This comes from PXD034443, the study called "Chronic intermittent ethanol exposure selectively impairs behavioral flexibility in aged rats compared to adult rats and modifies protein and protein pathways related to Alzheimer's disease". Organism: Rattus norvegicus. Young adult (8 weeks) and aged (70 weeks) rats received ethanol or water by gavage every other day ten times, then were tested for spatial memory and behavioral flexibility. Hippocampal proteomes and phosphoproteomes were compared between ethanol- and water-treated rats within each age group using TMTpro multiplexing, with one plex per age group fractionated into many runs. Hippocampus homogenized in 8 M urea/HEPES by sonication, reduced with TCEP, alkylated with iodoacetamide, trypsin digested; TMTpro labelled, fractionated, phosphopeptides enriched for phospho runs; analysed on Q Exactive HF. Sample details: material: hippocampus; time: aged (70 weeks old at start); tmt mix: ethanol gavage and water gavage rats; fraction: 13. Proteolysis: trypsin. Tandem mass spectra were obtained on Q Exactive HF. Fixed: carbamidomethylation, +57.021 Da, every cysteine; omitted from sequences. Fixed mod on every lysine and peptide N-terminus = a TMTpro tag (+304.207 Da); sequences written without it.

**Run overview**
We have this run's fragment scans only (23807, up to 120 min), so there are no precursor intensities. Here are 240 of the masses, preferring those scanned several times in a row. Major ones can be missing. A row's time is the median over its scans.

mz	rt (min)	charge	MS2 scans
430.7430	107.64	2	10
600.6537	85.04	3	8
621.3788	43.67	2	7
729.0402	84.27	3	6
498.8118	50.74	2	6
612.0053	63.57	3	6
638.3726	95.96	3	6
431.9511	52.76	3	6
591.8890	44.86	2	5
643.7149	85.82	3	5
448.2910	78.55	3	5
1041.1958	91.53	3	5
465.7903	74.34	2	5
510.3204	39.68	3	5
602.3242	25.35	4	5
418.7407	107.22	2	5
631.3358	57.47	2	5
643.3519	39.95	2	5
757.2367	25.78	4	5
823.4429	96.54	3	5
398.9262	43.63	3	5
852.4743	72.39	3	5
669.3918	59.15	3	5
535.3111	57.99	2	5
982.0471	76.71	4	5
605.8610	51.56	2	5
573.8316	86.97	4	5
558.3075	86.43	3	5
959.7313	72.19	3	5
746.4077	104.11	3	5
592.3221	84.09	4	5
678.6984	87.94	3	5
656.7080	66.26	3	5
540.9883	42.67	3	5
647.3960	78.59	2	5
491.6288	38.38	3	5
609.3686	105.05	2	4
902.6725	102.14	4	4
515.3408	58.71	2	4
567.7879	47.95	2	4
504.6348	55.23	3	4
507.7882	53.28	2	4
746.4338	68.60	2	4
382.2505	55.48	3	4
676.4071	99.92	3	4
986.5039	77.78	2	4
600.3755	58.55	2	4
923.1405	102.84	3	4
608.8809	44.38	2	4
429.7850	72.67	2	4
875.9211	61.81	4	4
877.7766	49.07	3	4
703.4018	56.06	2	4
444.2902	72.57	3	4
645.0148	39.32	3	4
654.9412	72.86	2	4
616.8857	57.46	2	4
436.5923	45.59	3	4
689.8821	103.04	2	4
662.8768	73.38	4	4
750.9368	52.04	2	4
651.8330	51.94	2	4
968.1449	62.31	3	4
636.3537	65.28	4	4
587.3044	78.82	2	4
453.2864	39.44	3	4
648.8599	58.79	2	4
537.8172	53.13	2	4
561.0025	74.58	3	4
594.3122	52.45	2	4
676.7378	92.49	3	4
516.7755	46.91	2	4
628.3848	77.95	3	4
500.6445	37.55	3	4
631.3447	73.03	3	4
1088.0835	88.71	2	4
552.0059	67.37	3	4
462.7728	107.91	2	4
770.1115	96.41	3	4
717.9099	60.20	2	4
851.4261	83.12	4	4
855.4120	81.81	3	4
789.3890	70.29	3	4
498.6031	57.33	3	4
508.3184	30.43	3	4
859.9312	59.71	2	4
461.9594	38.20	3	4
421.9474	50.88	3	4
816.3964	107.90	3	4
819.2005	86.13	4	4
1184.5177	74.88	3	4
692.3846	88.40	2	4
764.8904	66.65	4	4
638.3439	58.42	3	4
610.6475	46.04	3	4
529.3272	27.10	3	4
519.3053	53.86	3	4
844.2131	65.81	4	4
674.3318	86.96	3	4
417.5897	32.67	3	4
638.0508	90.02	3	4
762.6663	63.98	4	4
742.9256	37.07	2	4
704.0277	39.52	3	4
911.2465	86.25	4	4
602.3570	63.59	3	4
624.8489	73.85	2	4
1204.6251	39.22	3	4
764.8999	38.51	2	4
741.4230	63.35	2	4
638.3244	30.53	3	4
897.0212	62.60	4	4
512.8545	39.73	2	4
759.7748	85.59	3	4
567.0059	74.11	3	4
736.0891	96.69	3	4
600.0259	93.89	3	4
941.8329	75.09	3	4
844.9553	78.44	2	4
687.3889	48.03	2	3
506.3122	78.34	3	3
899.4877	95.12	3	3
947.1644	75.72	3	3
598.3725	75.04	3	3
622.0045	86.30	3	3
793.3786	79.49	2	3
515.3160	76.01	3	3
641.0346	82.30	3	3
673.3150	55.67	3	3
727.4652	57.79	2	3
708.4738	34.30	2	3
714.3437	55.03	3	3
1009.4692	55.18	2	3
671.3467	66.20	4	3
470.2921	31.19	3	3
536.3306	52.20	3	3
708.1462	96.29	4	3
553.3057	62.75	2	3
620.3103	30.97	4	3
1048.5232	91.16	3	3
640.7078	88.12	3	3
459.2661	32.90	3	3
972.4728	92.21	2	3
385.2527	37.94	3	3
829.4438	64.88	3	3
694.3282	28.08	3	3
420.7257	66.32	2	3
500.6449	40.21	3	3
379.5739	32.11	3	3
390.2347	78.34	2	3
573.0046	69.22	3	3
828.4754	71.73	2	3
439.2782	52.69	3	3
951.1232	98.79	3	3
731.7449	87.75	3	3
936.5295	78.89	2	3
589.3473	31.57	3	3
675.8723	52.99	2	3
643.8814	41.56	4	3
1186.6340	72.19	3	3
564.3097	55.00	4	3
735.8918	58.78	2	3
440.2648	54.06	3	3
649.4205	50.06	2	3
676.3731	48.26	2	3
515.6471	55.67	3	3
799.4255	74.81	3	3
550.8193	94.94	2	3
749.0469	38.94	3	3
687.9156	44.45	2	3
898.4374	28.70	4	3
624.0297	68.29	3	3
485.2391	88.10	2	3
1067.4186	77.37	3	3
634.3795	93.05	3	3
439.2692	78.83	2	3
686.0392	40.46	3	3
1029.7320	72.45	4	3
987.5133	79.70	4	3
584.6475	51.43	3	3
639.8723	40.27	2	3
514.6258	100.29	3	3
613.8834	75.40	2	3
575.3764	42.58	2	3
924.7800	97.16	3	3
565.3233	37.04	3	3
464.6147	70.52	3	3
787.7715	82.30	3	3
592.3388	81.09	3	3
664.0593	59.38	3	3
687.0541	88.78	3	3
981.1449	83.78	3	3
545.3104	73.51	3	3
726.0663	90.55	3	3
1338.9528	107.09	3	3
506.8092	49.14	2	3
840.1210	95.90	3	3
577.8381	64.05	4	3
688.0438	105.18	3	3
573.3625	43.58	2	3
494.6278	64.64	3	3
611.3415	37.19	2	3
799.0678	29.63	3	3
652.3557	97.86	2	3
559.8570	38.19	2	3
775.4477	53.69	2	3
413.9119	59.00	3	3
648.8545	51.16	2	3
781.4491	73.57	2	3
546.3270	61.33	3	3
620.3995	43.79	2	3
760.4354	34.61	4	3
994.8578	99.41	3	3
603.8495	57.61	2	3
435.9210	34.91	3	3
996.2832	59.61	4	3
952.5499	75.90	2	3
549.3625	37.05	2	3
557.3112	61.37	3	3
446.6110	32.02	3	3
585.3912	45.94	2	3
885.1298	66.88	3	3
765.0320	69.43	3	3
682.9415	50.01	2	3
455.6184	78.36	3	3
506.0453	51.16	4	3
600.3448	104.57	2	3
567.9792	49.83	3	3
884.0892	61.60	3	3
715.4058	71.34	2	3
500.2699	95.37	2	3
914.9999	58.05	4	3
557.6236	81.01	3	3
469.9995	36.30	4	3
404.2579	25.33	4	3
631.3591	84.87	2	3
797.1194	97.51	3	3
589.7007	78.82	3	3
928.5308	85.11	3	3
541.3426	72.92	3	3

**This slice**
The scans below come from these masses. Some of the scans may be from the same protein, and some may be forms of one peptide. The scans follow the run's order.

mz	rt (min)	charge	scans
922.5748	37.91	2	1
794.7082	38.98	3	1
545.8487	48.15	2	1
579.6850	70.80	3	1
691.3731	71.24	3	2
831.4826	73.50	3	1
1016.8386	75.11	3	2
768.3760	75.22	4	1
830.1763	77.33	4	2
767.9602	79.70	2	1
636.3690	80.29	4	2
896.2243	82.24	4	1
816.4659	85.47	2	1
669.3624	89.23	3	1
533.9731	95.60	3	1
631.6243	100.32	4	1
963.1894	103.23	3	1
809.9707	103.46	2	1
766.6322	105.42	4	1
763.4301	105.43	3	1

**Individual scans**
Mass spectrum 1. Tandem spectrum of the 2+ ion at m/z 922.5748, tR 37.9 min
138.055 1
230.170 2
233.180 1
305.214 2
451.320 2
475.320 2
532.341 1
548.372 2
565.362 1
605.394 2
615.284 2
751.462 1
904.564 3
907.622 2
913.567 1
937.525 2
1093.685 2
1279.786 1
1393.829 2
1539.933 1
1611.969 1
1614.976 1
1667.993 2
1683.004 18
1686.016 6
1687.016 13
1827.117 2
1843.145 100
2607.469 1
Assignment: GLKGESVNK 0.90
Annotated peaks: 451.320 -> y1; 565.362 -> y2; 751.462 -> y4; 937.525 -> y6; 475.320 -> b2; 907.622 -> b3; 1093.685 -> b5; 1279.786 -> b7; 1393.829 -> b8; 913.567 -> precursor-H2O(2+); 305.214 -> cleaved tag

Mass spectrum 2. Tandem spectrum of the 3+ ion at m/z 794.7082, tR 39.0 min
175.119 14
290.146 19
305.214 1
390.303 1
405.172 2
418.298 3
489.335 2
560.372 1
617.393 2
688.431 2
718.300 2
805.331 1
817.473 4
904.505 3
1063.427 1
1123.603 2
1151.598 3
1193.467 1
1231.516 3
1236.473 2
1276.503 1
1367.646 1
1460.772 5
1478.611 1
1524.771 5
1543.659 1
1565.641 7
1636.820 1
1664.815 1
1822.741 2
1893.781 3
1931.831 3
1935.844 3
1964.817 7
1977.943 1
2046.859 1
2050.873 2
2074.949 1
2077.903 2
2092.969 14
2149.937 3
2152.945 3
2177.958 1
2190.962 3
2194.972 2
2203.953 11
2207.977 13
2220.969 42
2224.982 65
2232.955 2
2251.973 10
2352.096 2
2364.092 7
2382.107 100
Assignment: unknown

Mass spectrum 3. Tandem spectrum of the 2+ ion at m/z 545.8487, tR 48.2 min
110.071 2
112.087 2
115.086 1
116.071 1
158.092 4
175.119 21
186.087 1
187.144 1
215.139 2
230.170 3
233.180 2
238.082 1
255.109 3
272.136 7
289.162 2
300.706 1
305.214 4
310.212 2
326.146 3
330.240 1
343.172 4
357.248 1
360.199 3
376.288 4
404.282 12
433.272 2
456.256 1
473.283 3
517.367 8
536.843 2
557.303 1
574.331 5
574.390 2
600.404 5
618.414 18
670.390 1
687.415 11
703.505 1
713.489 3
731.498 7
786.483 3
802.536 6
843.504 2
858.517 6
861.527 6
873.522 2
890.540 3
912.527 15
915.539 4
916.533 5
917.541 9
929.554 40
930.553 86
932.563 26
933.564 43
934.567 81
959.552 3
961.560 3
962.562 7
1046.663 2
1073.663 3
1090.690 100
Assignment: VITIANR 0.99
Annotated peaks: 175.119 -> y1; 289.162 -> y2; 360.199 -> y3; 473.283 -> y4; 574.331 -> y5; 687.415 -> y6; 404.282 -> b1; 517.367 -> b2; 618.414 -> b3; 731.498 -> b4; 802.536 -> b5; 158.092 -> y1-NH3; 272.136 -> y2-NH3; 343.172 -> y3-NH3; 456.256 -> y4-NH3; 557.303 -> y5-NH3; 670.390 -> y6-NH3; 600.404 -> b3-H2O; 713.489 -> b4-H2O; 376.288 -> a1; 703.505 -> a4; 536.843 -> precursor-H2O(2+); 1090.690 -> precursor; 112.087 -> Imm-R-NH3; 305.214 -> cleaved tag

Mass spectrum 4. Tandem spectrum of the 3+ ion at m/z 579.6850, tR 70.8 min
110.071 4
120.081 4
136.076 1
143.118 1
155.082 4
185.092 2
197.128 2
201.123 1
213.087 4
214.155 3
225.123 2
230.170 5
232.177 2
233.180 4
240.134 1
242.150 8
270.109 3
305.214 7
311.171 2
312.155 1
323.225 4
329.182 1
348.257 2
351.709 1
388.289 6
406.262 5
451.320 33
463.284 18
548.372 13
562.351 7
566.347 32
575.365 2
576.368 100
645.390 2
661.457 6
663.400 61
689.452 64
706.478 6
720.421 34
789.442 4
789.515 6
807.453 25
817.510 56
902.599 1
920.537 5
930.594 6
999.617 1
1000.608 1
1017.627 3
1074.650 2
Assignment: TGLLQLSGPDK 0.99
Annotated peaks: 451.320 -> y1; 566.347 -> y2; 663.400 -> y3; 720.421 -> y4; 807.453 -> y5; 920.537 -> y6; 406.262 -> b1; 463.284 -> b2; 576.368 -> b3; 689.452 -> b4; 817.510 -> b5; 930.594 -> b6; 1017.627 -> b7; 1074.650 -> b8; 645.390 -> y3-H2O; 351.709 -> y4-H2O(2+); 789.442 -> y5-H2O; 999.617 -> b7-H2O; 1000.608 -> b7-NH3; 548.372 -> a3; 661.457 -> a4; 789.515 -> a5; 902.599 -> a6; 155.082 -> internal GP; 185.092 -> internal PD-CO; 201.123 -> internal LS; 213.087 -> internal PD; 214.155 -> internal LQ-CO; 242.150 -> internal LQ; 270.109 -> internal GPD; 311.171 -> internal QLS-H2O; 329.182 -> internal QLS; 305.214 -> cleaved tag

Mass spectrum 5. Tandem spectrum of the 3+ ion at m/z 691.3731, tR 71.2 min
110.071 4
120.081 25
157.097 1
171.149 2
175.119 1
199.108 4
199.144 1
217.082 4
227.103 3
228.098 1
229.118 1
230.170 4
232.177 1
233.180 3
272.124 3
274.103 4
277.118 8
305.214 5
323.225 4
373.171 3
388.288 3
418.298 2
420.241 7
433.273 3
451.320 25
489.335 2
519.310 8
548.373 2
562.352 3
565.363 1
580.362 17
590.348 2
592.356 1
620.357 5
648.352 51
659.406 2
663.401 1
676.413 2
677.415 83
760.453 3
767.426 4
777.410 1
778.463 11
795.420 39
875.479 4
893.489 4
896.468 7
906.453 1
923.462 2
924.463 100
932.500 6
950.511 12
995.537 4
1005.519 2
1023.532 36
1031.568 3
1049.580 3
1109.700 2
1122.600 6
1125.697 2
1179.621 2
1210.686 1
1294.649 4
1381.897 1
Assignment: DVEFEVVGDTPEK 0.99
Annotated peaks: 451.320 -> y1; 580.362 -> y2; 677.415 -> y3; 778.463 -> y4; 893.489 -> y5; 950.511 -> y6; 1049.580 -> y7; 777.410 -> y11(2+); 420.241 -> b1; 519.310 -> b2; 648.352 -> b3; 795.420 -> b4; 924.463 -> b5; 1023.532 -> b6; 1122.600 -> b7; 1179.621 -> b8; 1294.649 -> b9; 562.352 -> y2-H2O; 659.406 -> y3-H2O; 760.453 -> y4-H2O; 875.479 -> y5-H2O; 932.500 -> y6-H2O; 1031.568 -> y7-H2O; 906.453 -> b5-H2O; 1005.519 -> b6-H2O; 620.357 -> a3; 767.426 -> a4; 896.468 -> a5; 995.537 -> a6; 157.097 -> internal VG; 171.149 -> internal VV-CO; 199.108 -> internal TP; 199.144 -> internal VV; 217.082 -> internal DT; 227.103 -> internal PE; 229.118 -> internal VE; 272.124 -> internal VGD; 274.103 -> internal GDT; 277.118 -> internal EF; 373.171 -> internal VGDT; 120.081 -> Imm-F; 305.214 -> cleaved tag

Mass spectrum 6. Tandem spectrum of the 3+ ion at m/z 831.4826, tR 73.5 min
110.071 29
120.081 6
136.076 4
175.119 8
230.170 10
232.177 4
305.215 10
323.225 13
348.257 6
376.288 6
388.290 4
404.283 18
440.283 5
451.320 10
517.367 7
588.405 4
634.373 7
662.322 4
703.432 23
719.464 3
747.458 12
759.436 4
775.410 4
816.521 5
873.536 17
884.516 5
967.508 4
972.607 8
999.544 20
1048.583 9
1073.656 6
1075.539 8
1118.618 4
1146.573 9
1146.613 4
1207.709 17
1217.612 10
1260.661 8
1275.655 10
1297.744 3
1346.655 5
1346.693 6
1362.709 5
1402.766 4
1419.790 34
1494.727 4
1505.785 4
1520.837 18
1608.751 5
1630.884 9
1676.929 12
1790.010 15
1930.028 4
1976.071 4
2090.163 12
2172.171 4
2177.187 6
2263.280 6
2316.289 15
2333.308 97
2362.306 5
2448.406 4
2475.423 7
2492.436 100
Assignment: VLADLGVTPDKITNSGQR 0.99
Annotated peaks: 175.119 -> y1; 662.322 -> y6; 775.410 -> y7; 1207.709 -> y8; 1419.790 -> y10; 1520.837 -> y11; 1676.929 -> y13; 1790.010 -> y14; 1976.071 -> y16; 404.283 -> b1; 517.367 -> b2; 588.405 -> b3; 703.432 -> b4; 816.521 -> b5; 873.536 -> b6; 972.607 -> b7; 1073.656 -> b8; 1402.766 -> y10-NH3; 376.288 -> a1; 2492.436 -> precursor; 305.215 -> cleaved tag

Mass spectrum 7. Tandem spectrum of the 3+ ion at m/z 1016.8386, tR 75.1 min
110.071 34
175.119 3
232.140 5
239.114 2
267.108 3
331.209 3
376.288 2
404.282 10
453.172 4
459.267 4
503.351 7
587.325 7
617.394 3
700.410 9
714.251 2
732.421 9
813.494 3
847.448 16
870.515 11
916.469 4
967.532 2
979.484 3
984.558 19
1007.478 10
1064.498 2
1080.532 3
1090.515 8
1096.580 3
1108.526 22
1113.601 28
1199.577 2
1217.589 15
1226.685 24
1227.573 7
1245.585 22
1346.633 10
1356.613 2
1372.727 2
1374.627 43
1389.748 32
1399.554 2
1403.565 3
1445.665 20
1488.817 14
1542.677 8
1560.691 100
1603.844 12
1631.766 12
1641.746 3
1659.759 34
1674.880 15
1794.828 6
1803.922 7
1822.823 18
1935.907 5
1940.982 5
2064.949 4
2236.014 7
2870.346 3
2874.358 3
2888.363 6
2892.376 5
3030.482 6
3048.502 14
Assignment: VVNDDCTHEADVYIENGIIQQVGR 0.99
Annotated peaks: 175.119 -> y1; 232.140 -> y2; 331.209 -> y3; 459.267 -> y4; 587.325 -> y5; 700.410 -> y6; 813.494 -> y7; 870.515 -> y8; 984.558 -> y9; 1113.601 -> y10; 1226.685 -> y11; 1389.748 -> y12; 1488.817 -> y13; 1603.844 -> y14; 1674.880 -> y15; 1803.922 -> y16; 1940.982 -> y17; 404.282 -> b1; 503.351 -> b2; 617.394 -> b3; 732.421 -> b4; 847.448 -> b5; 1007.478 -> b6; 1108.526 -> b7; 1245.585 -> b8; 1374.627 -> b9; 1445.665 -> b10; 1560.691 -> b11; 1659.759 -> b12; 1822.823 -> b13; 1935.907 -> b14; 2064.949 -> b15; 2236.014 -> b17; 967.532 -> y9-NH3; 1096.580 -> y10-NH3; 1372.727 -> y12-NH3; 1090.515 -> b7-H2O; 1227.573 -> b8-H2O; 1356.613 -> b9-H2O; 1542.677 -> b11-H2O; 1641.746 -> b12-H2O; 376.288 -> a1; 979.484 -> a6; 1080.532 -> a7; 1217.589 -> a8; 1346.633 -> a9; 1631.766 -> a12; 1794.828 -> a13; 3048.502 -> precursor; 239.114 -> internal TH; 267.108 -> internal HE; 453.172 -> internal HEAD; 110.071 -> Imm-H

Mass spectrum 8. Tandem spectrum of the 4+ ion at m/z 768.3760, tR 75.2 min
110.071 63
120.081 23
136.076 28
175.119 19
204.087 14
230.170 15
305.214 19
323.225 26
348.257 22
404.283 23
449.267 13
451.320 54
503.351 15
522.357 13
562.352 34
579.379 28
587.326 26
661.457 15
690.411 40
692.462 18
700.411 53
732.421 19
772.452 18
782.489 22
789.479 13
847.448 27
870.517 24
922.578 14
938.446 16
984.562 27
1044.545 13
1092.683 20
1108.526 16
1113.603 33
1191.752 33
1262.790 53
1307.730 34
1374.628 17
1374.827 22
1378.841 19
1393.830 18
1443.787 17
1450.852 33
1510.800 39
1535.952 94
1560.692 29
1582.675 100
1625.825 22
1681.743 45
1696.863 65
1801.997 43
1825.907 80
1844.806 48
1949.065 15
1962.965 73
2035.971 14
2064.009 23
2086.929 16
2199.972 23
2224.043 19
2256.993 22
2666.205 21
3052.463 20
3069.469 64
Against scan 7, this peptide measures about 21.98 Da heavier. Shared peaks include scan 7's b7, b9, y1, y5, y6, y8, y9 and y10. Moved by the same mass: that scan's b11 to 1582.675, b12 to 1681.743, b13 to 1844.806, b15 to 2086.929, y14 to 1625.825.
Assignment: VVNDDCTHEADVYIENGIIQQVGR with a sodium ion in place of a proton (+21.982 Da); the site is not settled 0.90
Annotated peaks: 175.119 -> y1; 587.326 -> y5; 700.411 -> y6; 870.517 -> y8; 984.562 -> y9; 1113.603 -> y10; 1625.825 -> y14; 1696.863 -> y15; 1825.907 -> y16; 1962.965 -> y17; 2064.009 -> y18; 2224.043 -> y19; 404.283 -> b1; 503.351 -> b2; 732.421 -> b4; 847.448 -> b5; 1108.526 -> b7; 1374.628 -> b9; 1582.675 -> b11; 1681.743 -> b12; 1844.806 -> b13; 2086.929 -> b15; 110.071 -> Imm-H; 136.076 -> Imm-Y; 305.214 -> cleaved tag

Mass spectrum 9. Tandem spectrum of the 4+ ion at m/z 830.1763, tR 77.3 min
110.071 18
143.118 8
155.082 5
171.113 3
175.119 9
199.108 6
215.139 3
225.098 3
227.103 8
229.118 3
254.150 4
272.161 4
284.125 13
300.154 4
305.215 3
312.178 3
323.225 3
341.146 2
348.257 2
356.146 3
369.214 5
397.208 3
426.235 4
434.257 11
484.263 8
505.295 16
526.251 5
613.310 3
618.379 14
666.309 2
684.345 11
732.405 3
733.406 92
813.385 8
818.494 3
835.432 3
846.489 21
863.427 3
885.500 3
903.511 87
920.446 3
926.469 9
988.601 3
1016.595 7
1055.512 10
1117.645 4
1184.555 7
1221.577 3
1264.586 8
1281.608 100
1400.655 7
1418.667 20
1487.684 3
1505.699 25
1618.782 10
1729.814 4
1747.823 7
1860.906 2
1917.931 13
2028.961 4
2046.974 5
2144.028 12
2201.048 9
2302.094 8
Assignment: EALDLGITGPEGIEISHPEELEAEATHR 0.99
Annotated peaks: 175.119 -> y1; 312.178 -> y2; 484.263 -> y4; 613.310 -> y5; 684.345 -> y6; 813.385 -> y7; 926.469 -> y8; 1055.512 -> y9; 1184.555 -> y10; 1281.608 -> y11; 1418.667 -> y12; 1505.699 -> y13; 1618.782 -> y14; 1747.823 -> y15; 1860.906 -> y16; 1917.931 -> y17; 2046.974 -> y18; 2144.028 -> y19; 2201.048 -> y20; 2302.094 -> y21; 434.257 -> b1; 505.295 -> b2; 618.379 -> b3; 733.406 -> b4; 846.489 -> b5; 903.511 -> b6; 1016.595 -> b7; 1117.645 -> b8; 1264.586 -> y11-NH3; 1400.655 -> y12-H2O; 1487.684 -> y13-H2O; 1729.814 -> y15-H2O; 2028.961 -> y18-H2O; 885.500 -> b6-H2O; 818.494 -> a5; 988.601 -> a7; 143.118 -> internal LG-CO; 155.082 -> internal GP; 171.113 -> internal LG; 199.108 -> internal PE-CO; 215.139 -> internal IT; 225.098 -> internal SH; 227.103 -> internal PE; 229.118 -> internal LD; 254.150 -> internal GIT-H2O; 272.161 -> internal GIT; 284.125 -> internal GPE; 300.154 -> internal ALD; 341.146 -> internal GPEG; 356.146 -> internal PEE; 369.214 -> internal ITGP; 397.208 -> internal PEGI; 526.251 -> internal PEGIE; 110.071 -> Imm-H; 305.215 -> cleaved tag

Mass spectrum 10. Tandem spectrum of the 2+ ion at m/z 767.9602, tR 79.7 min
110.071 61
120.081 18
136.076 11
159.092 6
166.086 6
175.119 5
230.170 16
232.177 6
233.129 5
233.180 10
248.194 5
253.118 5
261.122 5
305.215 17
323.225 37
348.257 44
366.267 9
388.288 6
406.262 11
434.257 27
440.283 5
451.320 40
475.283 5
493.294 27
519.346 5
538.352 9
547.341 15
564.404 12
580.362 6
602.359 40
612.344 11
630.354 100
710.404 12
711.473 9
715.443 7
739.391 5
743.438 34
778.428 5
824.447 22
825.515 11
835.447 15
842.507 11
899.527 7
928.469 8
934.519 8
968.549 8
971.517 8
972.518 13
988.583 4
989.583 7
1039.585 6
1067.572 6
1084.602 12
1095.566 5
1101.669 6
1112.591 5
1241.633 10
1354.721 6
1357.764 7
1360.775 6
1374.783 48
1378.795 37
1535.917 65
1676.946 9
Assignment: EIYNFLK 0.99
Annotated peaks: 451.320 -> y1; 564.404 -> y2; 711.473 -> y3; 825.515 -> y4; 988.583 -> y5; 1101.669 -> y6; 434.257 -> b1; 547.341 -> b2; 710.404 -> b3; 824.447 -> b4; 971.517 -> b5; 1084.602 -> b6; 1067.572 -> b6-NH3; 406.262 -> a1; 519.346 -> a2; 120.081 -> Imm-F; 136.076 -> Imm-Y; 305.215 -> cleaved tag

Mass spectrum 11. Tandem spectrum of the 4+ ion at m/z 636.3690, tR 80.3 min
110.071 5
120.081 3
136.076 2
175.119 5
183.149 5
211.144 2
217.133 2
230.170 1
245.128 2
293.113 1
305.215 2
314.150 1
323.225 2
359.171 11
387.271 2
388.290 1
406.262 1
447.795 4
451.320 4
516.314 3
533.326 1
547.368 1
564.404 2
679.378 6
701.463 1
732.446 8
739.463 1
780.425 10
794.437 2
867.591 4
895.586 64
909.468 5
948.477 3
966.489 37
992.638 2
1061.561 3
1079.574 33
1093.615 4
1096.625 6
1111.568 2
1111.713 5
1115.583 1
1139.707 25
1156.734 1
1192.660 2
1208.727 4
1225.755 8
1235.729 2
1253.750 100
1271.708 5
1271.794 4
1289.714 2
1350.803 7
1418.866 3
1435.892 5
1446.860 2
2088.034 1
Assignment: TGKPFNPLLGETYELVR 0.99
Annotated peaks: 175.119 -> y1; 387.271 -> y3; 516.314 -> y4; 679.378 -> y5; 780.425 -> y6; 909.468 -> y7; 966.489 -> y8; 1079.574 -> y9; 1192.660 -> y10; 1289.714 -> y11; 406.262 -> b1; 895.586 -> b3; 992.638 -> b4; 1139.707 -> b5; 1253.750 -> b6; 1350.803 -> b7; 732.446 -> b8(2+); 948.477 -> y8-H2O; 1061.561 -> y9-H2O; 1271.708 -> y11-H2O; 1235.729 -> b6-H2O; 1446.860 -> b8-NH3; 867.591 -> a3; 1111.713 -> a5; 1225.755 -> a6; 183.149 -> internal PL-CO; 211.144 -> internal PL; 217.133 -> internal PF-CO; 245.128 -> internal PF; 293.113 -> internal YE; 359.171 -> internal PFN; 120.081 -> Imm-F; 136.076 -> Imm-Y; 305.215 -> cleaved tag

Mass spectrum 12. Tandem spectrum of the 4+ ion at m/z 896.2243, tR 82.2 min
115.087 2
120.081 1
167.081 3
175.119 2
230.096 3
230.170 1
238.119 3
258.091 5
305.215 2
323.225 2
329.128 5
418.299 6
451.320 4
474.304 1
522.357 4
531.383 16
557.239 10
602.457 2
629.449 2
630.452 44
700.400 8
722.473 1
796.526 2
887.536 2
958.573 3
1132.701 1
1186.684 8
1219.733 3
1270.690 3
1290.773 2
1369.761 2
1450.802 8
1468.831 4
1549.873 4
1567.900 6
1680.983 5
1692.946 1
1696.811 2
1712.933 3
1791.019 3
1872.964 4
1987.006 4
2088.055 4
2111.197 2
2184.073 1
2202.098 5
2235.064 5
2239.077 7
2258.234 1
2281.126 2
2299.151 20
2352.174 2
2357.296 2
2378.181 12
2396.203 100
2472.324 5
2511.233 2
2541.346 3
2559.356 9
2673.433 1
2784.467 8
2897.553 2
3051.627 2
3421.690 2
Assignment: LLVPCALDPPNTNCYVCASKPEVTVR 0.99
Annotated peaks: 175.119 -> y1; 474.304 -> y4; 700.400 -> y6; 1132.701 -> y7; 1219.733 -> y8; 1290.773 -> y9; 1450.802 -> y10; 1549.873 -> y11; 1712.933 -> y12; 1872.964 -> y13; 1987.006 -> y14; 2088.055 -> y15; 2202.098 -> y16; 2299.151 -> y17; 2396.203 -> y18; 2511.233 -> y19; 418.299 -> b1; 531.383 -> b2; 630.452 -> b3; 887.536 -> b5; 958.573 -> b6; 1186.684 -> b8; 2184.073 -> y16-H2O; 2281.126 -> y17-H2O; 2378.181 -> y18-H2O; 602.457 -> a3; 230.096 -> internal PC-CO; 258.091 -> internal PC; 329.128 -> internal PCA; 557.239 -> internal PCALD; 305.215 -> cleaved tag

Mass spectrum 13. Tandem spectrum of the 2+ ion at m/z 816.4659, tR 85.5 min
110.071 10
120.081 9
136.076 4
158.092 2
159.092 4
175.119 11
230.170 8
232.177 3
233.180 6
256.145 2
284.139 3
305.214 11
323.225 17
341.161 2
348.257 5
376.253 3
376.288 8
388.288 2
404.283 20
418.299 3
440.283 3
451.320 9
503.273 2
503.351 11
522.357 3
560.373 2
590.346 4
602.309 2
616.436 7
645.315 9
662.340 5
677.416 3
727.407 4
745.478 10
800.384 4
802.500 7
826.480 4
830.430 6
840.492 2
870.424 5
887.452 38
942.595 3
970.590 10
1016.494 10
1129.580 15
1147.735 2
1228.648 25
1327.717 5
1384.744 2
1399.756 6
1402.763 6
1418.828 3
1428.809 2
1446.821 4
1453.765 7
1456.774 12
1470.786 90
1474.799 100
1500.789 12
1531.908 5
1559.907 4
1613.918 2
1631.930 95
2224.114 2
Assignment: VVLEGPAPWGFR 0.99
Annotated peaks: 175.119 -> y1; 662.340 -> y5; 830.430 -> y7; 887.452 -> y8; 1016.494 -> y9; 1129.580 -> y10; 1228.648 -> y11; 404.283 -> b1; 503.351 -> b2; 616.436 -> b3; 745.478 -> b4; 802.500 -> b5; 970.590 -> b7; 158.092 -> y1-NH3; 645.315 -> y5-NH3; 870.424 -> y8-NH3; 376.288 -> a1; 942.595 -> a7; 1631.930 -> precursor; 341.161 -> internal PWG; 120.081 -> Imm-F; 159.092 -> Imm-W; 305.214 -> cleaved tag

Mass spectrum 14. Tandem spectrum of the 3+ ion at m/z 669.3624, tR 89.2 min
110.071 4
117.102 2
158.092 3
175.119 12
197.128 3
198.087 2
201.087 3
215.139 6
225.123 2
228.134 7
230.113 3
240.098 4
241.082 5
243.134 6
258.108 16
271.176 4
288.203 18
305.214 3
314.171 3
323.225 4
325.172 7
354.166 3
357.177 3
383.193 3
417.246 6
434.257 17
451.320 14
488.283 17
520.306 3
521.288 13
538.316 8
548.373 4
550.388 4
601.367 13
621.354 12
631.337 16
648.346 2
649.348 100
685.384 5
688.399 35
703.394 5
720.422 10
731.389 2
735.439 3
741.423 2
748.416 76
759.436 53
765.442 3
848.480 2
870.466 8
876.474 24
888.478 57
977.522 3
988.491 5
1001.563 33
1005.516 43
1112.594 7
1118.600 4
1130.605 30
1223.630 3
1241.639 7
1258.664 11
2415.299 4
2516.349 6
Assignment: ESQVQELEASLAELR 0.99
Annotated peaks: 175.119 -> y1; 288.203 -> y2; 417.246 -> y3; 488.283 -> y4; 601.367 -> y5; 688.399 -> y6; 759.436 -> y7; 888.478 -> y8; 1001.563 -> y9; 1130.605 -> y10; 1258.664 -> y11; 434.257 -> b1; 521.288 -> b2; 649.348 -> b3; 748.416 -> b4; 876.474 -> b5; 1005.516 -> b6; 1118.600 -> b7; 158.092 -> y1-NH3; 271.176 -> y2-NH3; 741.423 -> y7-H2O; 870.466 -> y8-H2O; 1112.594 -> y10-H2O; 1241.639 -> y11-NH3; 631.337 -> b3-H2O; 731.389 -> b4-NH3; 988.491 -> b6-NH3; 621.354 -> a3; 720.422 -> a4; 848.480 -> a5; 977.522 -> a6; 201.087 -> internal EA; 215.139 -> internal EL-CO; 225.123 -> internal EL-H2O; 228.134 -> internal QV; 230.113 -> internal QE-CO; 240.098 -> internal QE-H2O; 243.134 -> internal EL; 258.108 -> internal QE; 314.171 -> internal LEA; 357.177 -> internal VQE; 305.214 -> cleaved tag

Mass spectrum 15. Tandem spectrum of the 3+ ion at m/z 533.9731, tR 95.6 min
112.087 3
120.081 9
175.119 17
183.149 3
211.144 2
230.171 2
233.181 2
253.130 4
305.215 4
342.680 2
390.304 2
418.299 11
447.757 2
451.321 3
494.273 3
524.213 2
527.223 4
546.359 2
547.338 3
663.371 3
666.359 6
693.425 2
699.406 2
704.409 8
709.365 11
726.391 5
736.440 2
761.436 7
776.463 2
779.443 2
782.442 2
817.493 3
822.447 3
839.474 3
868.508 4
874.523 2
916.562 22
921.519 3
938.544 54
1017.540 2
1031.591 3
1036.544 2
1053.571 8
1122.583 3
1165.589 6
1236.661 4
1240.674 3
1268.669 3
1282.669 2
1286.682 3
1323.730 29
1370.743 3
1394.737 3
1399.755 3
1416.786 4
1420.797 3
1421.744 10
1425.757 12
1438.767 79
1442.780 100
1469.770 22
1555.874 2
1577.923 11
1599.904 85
Assignment: not identified

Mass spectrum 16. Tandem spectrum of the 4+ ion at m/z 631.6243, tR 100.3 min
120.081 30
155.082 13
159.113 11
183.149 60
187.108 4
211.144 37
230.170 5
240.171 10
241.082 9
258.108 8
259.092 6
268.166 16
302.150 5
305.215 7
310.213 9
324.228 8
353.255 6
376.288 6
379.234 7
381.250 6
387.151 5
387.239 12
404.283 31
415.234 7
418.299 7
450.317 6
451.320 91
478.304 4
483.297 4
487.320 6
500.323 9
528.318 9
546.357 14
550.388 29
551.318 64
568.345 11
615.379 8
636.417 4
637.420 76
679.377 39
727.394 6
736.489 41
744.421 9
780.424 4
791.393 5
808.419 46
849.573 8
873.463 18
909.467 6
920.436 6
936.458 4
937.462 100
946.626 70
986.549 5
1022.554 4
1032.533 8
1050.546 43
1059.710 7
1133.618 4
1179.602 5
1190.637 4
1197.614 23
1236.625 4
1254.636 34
Assignment: VM[+15.9949]QEEIFGPILPIVSVK 0.99
Annotated peaks: 451.320 -> y1; 550.388 -> y2; 637.420 -> y3; 736.489 -> y4; 849.573 -> y5; 946.626 -> y6; 1059.710 -> y7; 404.283 -> b1; 551.318 -> b2; 679.377 -> b3; 808.419 -> b4; 937.462 -> b5; 1050.546 -> b6; 1197.614 -> b7; 1254.636 -> b8; 487.320 -> b2-CH4SO; 615.379 -> b3-CH4SO; 744.421 -> b4-CH4SO; 791.393 -> b4-NH3; 873.463 -> b5-CH4SO; 920.436 -> b5-NH3; 986.549 -> b6-CH4SO; 1032.533 -> b6-H2O; 1133.618 -> b7-CH4SO; 1179.602 -> b7-H2O; 1190.637 -> b8-CH4SO; 1236.625 -> b8-H2O; 376.288 -> a1; 780.424 -> a4; 909.467 -> a5; 1022.554 -> a6; 155.082 -> internal GP; 159.113 -> internal VS-CO; 183.149 -> internal PI-CO; 187.108 -> internal VS; 211.144 -> internal PI; 241.082 -> internal EE-H2O; 258.108 -> internal QE; 259.092 -> internal EE; 268.166 -> internal GPI; 302.150 -> internal FGP; 310.213 -> internal PIV; 324.228 -> internal PIL; 381.250 -> internal GPIL; 387.151 -> internal QEE; 415.234 -> internal IFGP; 120.081 -> Imm-F; 305.215 -> cleaved tag

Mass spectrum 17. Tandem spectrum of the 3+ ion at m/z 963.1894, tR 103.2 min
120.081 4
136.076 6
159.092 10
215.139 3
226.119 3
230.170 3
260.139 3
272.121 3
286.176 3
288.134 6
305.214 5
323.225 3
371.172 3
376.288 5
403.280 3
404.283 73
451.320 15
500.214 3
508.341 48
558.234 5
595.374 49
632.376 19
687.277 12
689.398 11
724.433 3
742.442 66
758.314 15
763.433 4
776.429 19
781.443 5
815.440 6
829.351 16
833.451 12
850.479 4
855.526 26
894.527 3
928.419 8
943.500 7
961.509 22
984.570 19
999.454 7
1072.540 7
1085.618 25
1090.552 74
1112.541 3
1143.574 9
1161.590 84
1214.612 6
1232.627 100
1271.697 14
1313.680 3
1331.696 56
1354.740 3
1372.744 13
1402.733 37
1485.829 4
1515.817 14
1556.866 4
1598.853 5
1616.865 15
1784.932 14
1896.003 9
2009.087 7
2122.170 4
Assignment: VPMGSGQEAAVAITWTEIFSGK 0.99
Annotated peaks: 451.320 -> y1; 508.341 -> y2; 595.374 -> y3; 742.442 -> y4; 855.526 -> y5; 984.570 -> y6; 1085.618 -> y7; 1271.697 -> y8; 1372.744 -> y9; 1485.829 -> y10; 1556.866 -> y11; 404.283 -> b1; 632.376 -> b3; 689.398 -> b4; 776.429 -> b5; 833.451 -> b6; 961.509 -> b7; 1090.552 -> b8; 1161.590 -> b9; 1232.627 -> b10; 1331.696 -> b11; 1402.733 -> b12; 1515.817 -> b13; 1616.865 -> b14; 724.433 -> y4-H2O; 1354.740 -> y9-H2O; 815.440 -> b6-H2O; 943.500 -> b7-H2O; 1072.540 -> b8-H2O; 1143.574 -> b9-H2O; 1214.612 -> b10-H2O; 1313.680 -> b11-H2O; 1598.853 -> b14-H2O; 1784.932 -> b15-H2O; 376.288 -> a1; 215.139 -> internal IT; 260.139 -> internal TW-CO; 286.176 -> internal AIT; 288.134 -> internal TW; 558.234 -> internal PMGSGQ; 120.081 -> Imm-F; 159.092 -> Imm-W; 305.214 -> cleaved tag

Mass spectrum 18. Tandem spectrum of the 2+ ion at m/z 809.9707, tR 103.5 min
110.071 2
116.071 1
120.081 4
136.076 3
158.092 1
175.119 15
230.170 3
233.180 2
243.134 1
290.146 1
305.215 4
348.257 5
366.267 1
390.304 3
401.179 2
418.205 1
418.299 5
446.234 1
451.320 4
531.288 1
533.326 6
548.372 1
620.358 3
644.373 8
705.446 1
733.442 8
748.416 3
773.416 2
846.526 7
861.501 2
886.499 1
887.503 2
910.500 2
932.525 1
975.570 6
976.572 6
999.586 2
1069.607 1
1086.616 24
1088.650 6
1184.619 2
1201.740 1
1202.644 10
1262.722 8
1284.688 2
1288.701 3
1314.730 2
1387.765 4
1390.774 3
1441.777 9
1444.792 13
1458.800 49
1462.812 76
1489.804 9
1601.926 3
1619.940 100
Assignment: IDSLLELLQDR 0.99
Annotated peaks: 175.119 -> y1; 290.146 -> y2; 418.205 -> y3; 531.288 -> y4; 644.373 -> y5; 773.416 -> y6; 886.499 -> y7; 999.586 -> y8; 1086.616 -> y9; 418.299 -> b1; 533.326 -> b2; 620.358 -> b3; 733.442 -> b4; 846.526 -> b5; 975.570 -> b6; 1088.650 -> b7; 1201.740 -> b8; 158.092 -> y1-NH3; 401.179 -> y3-NH3; 1184.619 -> y10-NH3; 390.304 -> a1; 705.446 -> a4; 305.215 -> cleaved tag; 976.572 -> b6+i

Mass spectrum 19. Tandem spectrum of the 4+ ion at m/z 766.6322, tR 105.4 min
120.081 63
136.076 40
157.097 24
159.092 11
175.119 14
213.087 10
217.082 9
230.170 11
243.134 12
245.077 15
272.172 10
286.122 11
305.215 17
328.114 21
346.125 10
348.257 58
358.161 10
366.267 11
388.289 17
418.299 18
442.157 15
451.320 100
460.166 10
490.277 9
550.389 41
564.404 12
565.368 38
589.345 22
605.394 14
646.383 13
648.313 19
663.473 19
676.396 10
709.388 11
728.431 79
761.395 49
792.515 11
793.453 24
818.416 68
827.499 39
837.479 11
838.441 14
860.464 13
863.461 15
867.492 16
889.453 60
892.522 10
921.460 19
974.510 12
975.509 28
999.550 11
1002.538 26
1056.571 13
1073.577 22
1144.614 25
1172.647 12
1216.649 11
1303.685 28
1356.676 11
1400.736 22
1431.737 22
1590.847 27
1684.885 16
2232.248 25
Assignment: LFYVGDGANDFCPMGLLAGGDVAFPR 0.99
Annotated peaks: 175.119 -> y1; 272.172 -> y2; 490.277 -> y4; 589.345 -> y5; 761.395 -> y7; 818.416 -> y8; 889.453 -> y9; 1002.538 -> y10; 1172.647 -> y12; 1303.685 -> y13; 1400.736 -> y14; 418.299 -> b1; 565.368 -> b2; 728.431 -> b3; 827.499 -> b4; 999.550 -> b6; 1056.571 -> b7; 1356.676 -> b10; 157.097 -> internal VG; 286.122 -> internal PMG; 120.081 -> Imm-F; 136.076 -> Imm-Y; 305.215 -> cleaved tag

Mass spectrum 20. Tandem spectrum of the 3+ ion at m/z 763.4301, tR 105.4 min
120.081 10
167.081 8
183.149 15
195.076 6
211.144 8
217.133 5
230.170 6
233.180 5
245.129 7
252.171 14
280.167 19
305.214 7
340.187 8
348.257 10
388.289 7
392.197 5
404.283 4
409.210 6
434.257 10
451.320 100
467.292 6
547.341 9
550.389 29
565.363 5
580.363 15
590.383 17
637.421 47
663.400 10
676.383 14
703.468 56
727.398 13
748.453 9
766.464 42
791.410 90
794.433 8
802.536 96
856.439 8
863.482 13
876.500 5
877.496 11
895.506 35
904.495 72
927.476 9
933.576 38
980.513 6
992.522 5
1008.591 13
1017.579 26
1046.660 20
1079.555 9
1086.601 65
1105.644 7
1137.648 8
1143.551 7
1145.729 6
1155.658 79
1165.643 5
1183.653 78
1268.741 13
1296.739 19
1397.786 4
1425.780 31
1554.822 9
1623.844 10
Assignment: VSVIVMLVSEAEM[+15.9949]EK 0.99
Annotated peaks: 451.320 -> y1; 580.363 -> y2; 727.398 -> y3; 856.439 -> y4; 927.476 -> y5; 1143.551 -> y7; 404.283 -> b1; 590.383 -> b3; 703.468 -> b4; 802.536 -> b5; 933.576 -> b6; 1046.660 -> b7; 1145.729 -> b8; 663.400 -> y3-CH4SO; 863.482 -> y5-CH4SO; 992.522 -> y6-CH4SO; 1079.555 -> y7-CH4SO; 305.214 -> cleaved tag

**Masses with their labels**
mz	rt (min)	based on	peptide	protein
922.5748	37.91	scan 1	GLKGESVNK	Aldh3a2
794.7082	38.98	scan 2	unknown	-
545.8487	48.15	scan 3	VITIANR	Dpysl5
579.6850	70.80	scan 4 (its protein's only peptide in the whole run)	TGLLQLSGPDK	Itih4 (rests on one peptide)
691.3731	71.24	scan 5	DVEFEVVGDTPEK	Uba2
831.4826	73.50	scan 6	VLADLGVTPDKITNSGQR	Prkce
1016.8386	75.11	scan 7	VVNDDCTHEADVYIENGIIQQVGR	Dpysl5
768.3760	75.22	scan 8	VVNDDCTHEADVYIENGIIQQVGR with a sodium ion in place of a proton (+21.982 Da); the site is not settled	Dpysl5
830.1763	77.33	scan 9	EALDLGITGPEGIEISHPEELEAEATHR	Dpysl5
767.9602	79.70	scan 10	EIYNFLK	Osbpl1a
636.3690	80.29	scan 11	TGKPFNPLLGETYELVR	Osbpl1a
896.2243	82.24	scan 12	LLVPCALDPPNTNCYVCASKPEVTVR	Uba2
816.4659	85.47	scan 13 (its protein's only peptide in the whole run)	VVLEGPAPWGFR	Pdlim7 (rests on one peptide)
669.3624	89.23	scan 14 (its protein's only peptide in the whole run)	ESQVQELEASLAELR	Golga2 (rests on one peptide)
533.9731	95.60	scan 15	unknown	-
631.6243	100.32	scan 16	VM[+15.9949]QEEIFGPILPIVSVK	Aldh3a2
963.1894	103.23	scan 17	VPMGSGQEAAVAITWTEIFSGK	Ptpn23
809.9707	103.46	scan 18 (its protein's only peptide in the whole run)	IDSLLELLQDR	Ccdc141 (rests on one peptide)
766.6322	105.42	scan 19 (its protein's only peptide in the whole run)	LFYVGDGANDFCPMGLLAGGDVAFPR	Phospho1 (rests on one peptide)
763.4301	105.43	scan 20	VSVIVMLVSEAEM[+15.9949]EK	Ptpn23

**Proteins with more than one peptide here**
- Scans 1 and 16: 2 peptides of Aldehyde dehydrogenase family 3 member A2 (Aldh3a2, P30839). These scans cover residues 327-343 and 429-437 of its 484 residues.
- Scans 3, 7, 8 and 9: 3 peptides of Dihydropyrimidinase-related protein 5 (Dpysl5, Q9JHU0). These scans cover residues 17-40 and 204-238 of its 564 residues.
- Scans 5 and 12: 2 peptides of SUMO-activating enzyme subunit 2 (Uba2, B1WC32). These scans cover residues 427-452 and 540-552 of its 639 residues.
- Scans 10 and 11: 2 peptides of Oxysterol-binding protein-related protein 1 (Osbpl1a, Q8K4M9). These scans cover residues 376-382 and 621-637 of its 950 residues.
- Scans 17 and 20: 2 peptides of Tyrosine-protein phosphatase non-receptor type 23 (Ptpn23, F1M951). These scans cover residues 82-103 and 1312-1326 of its 1666 residues.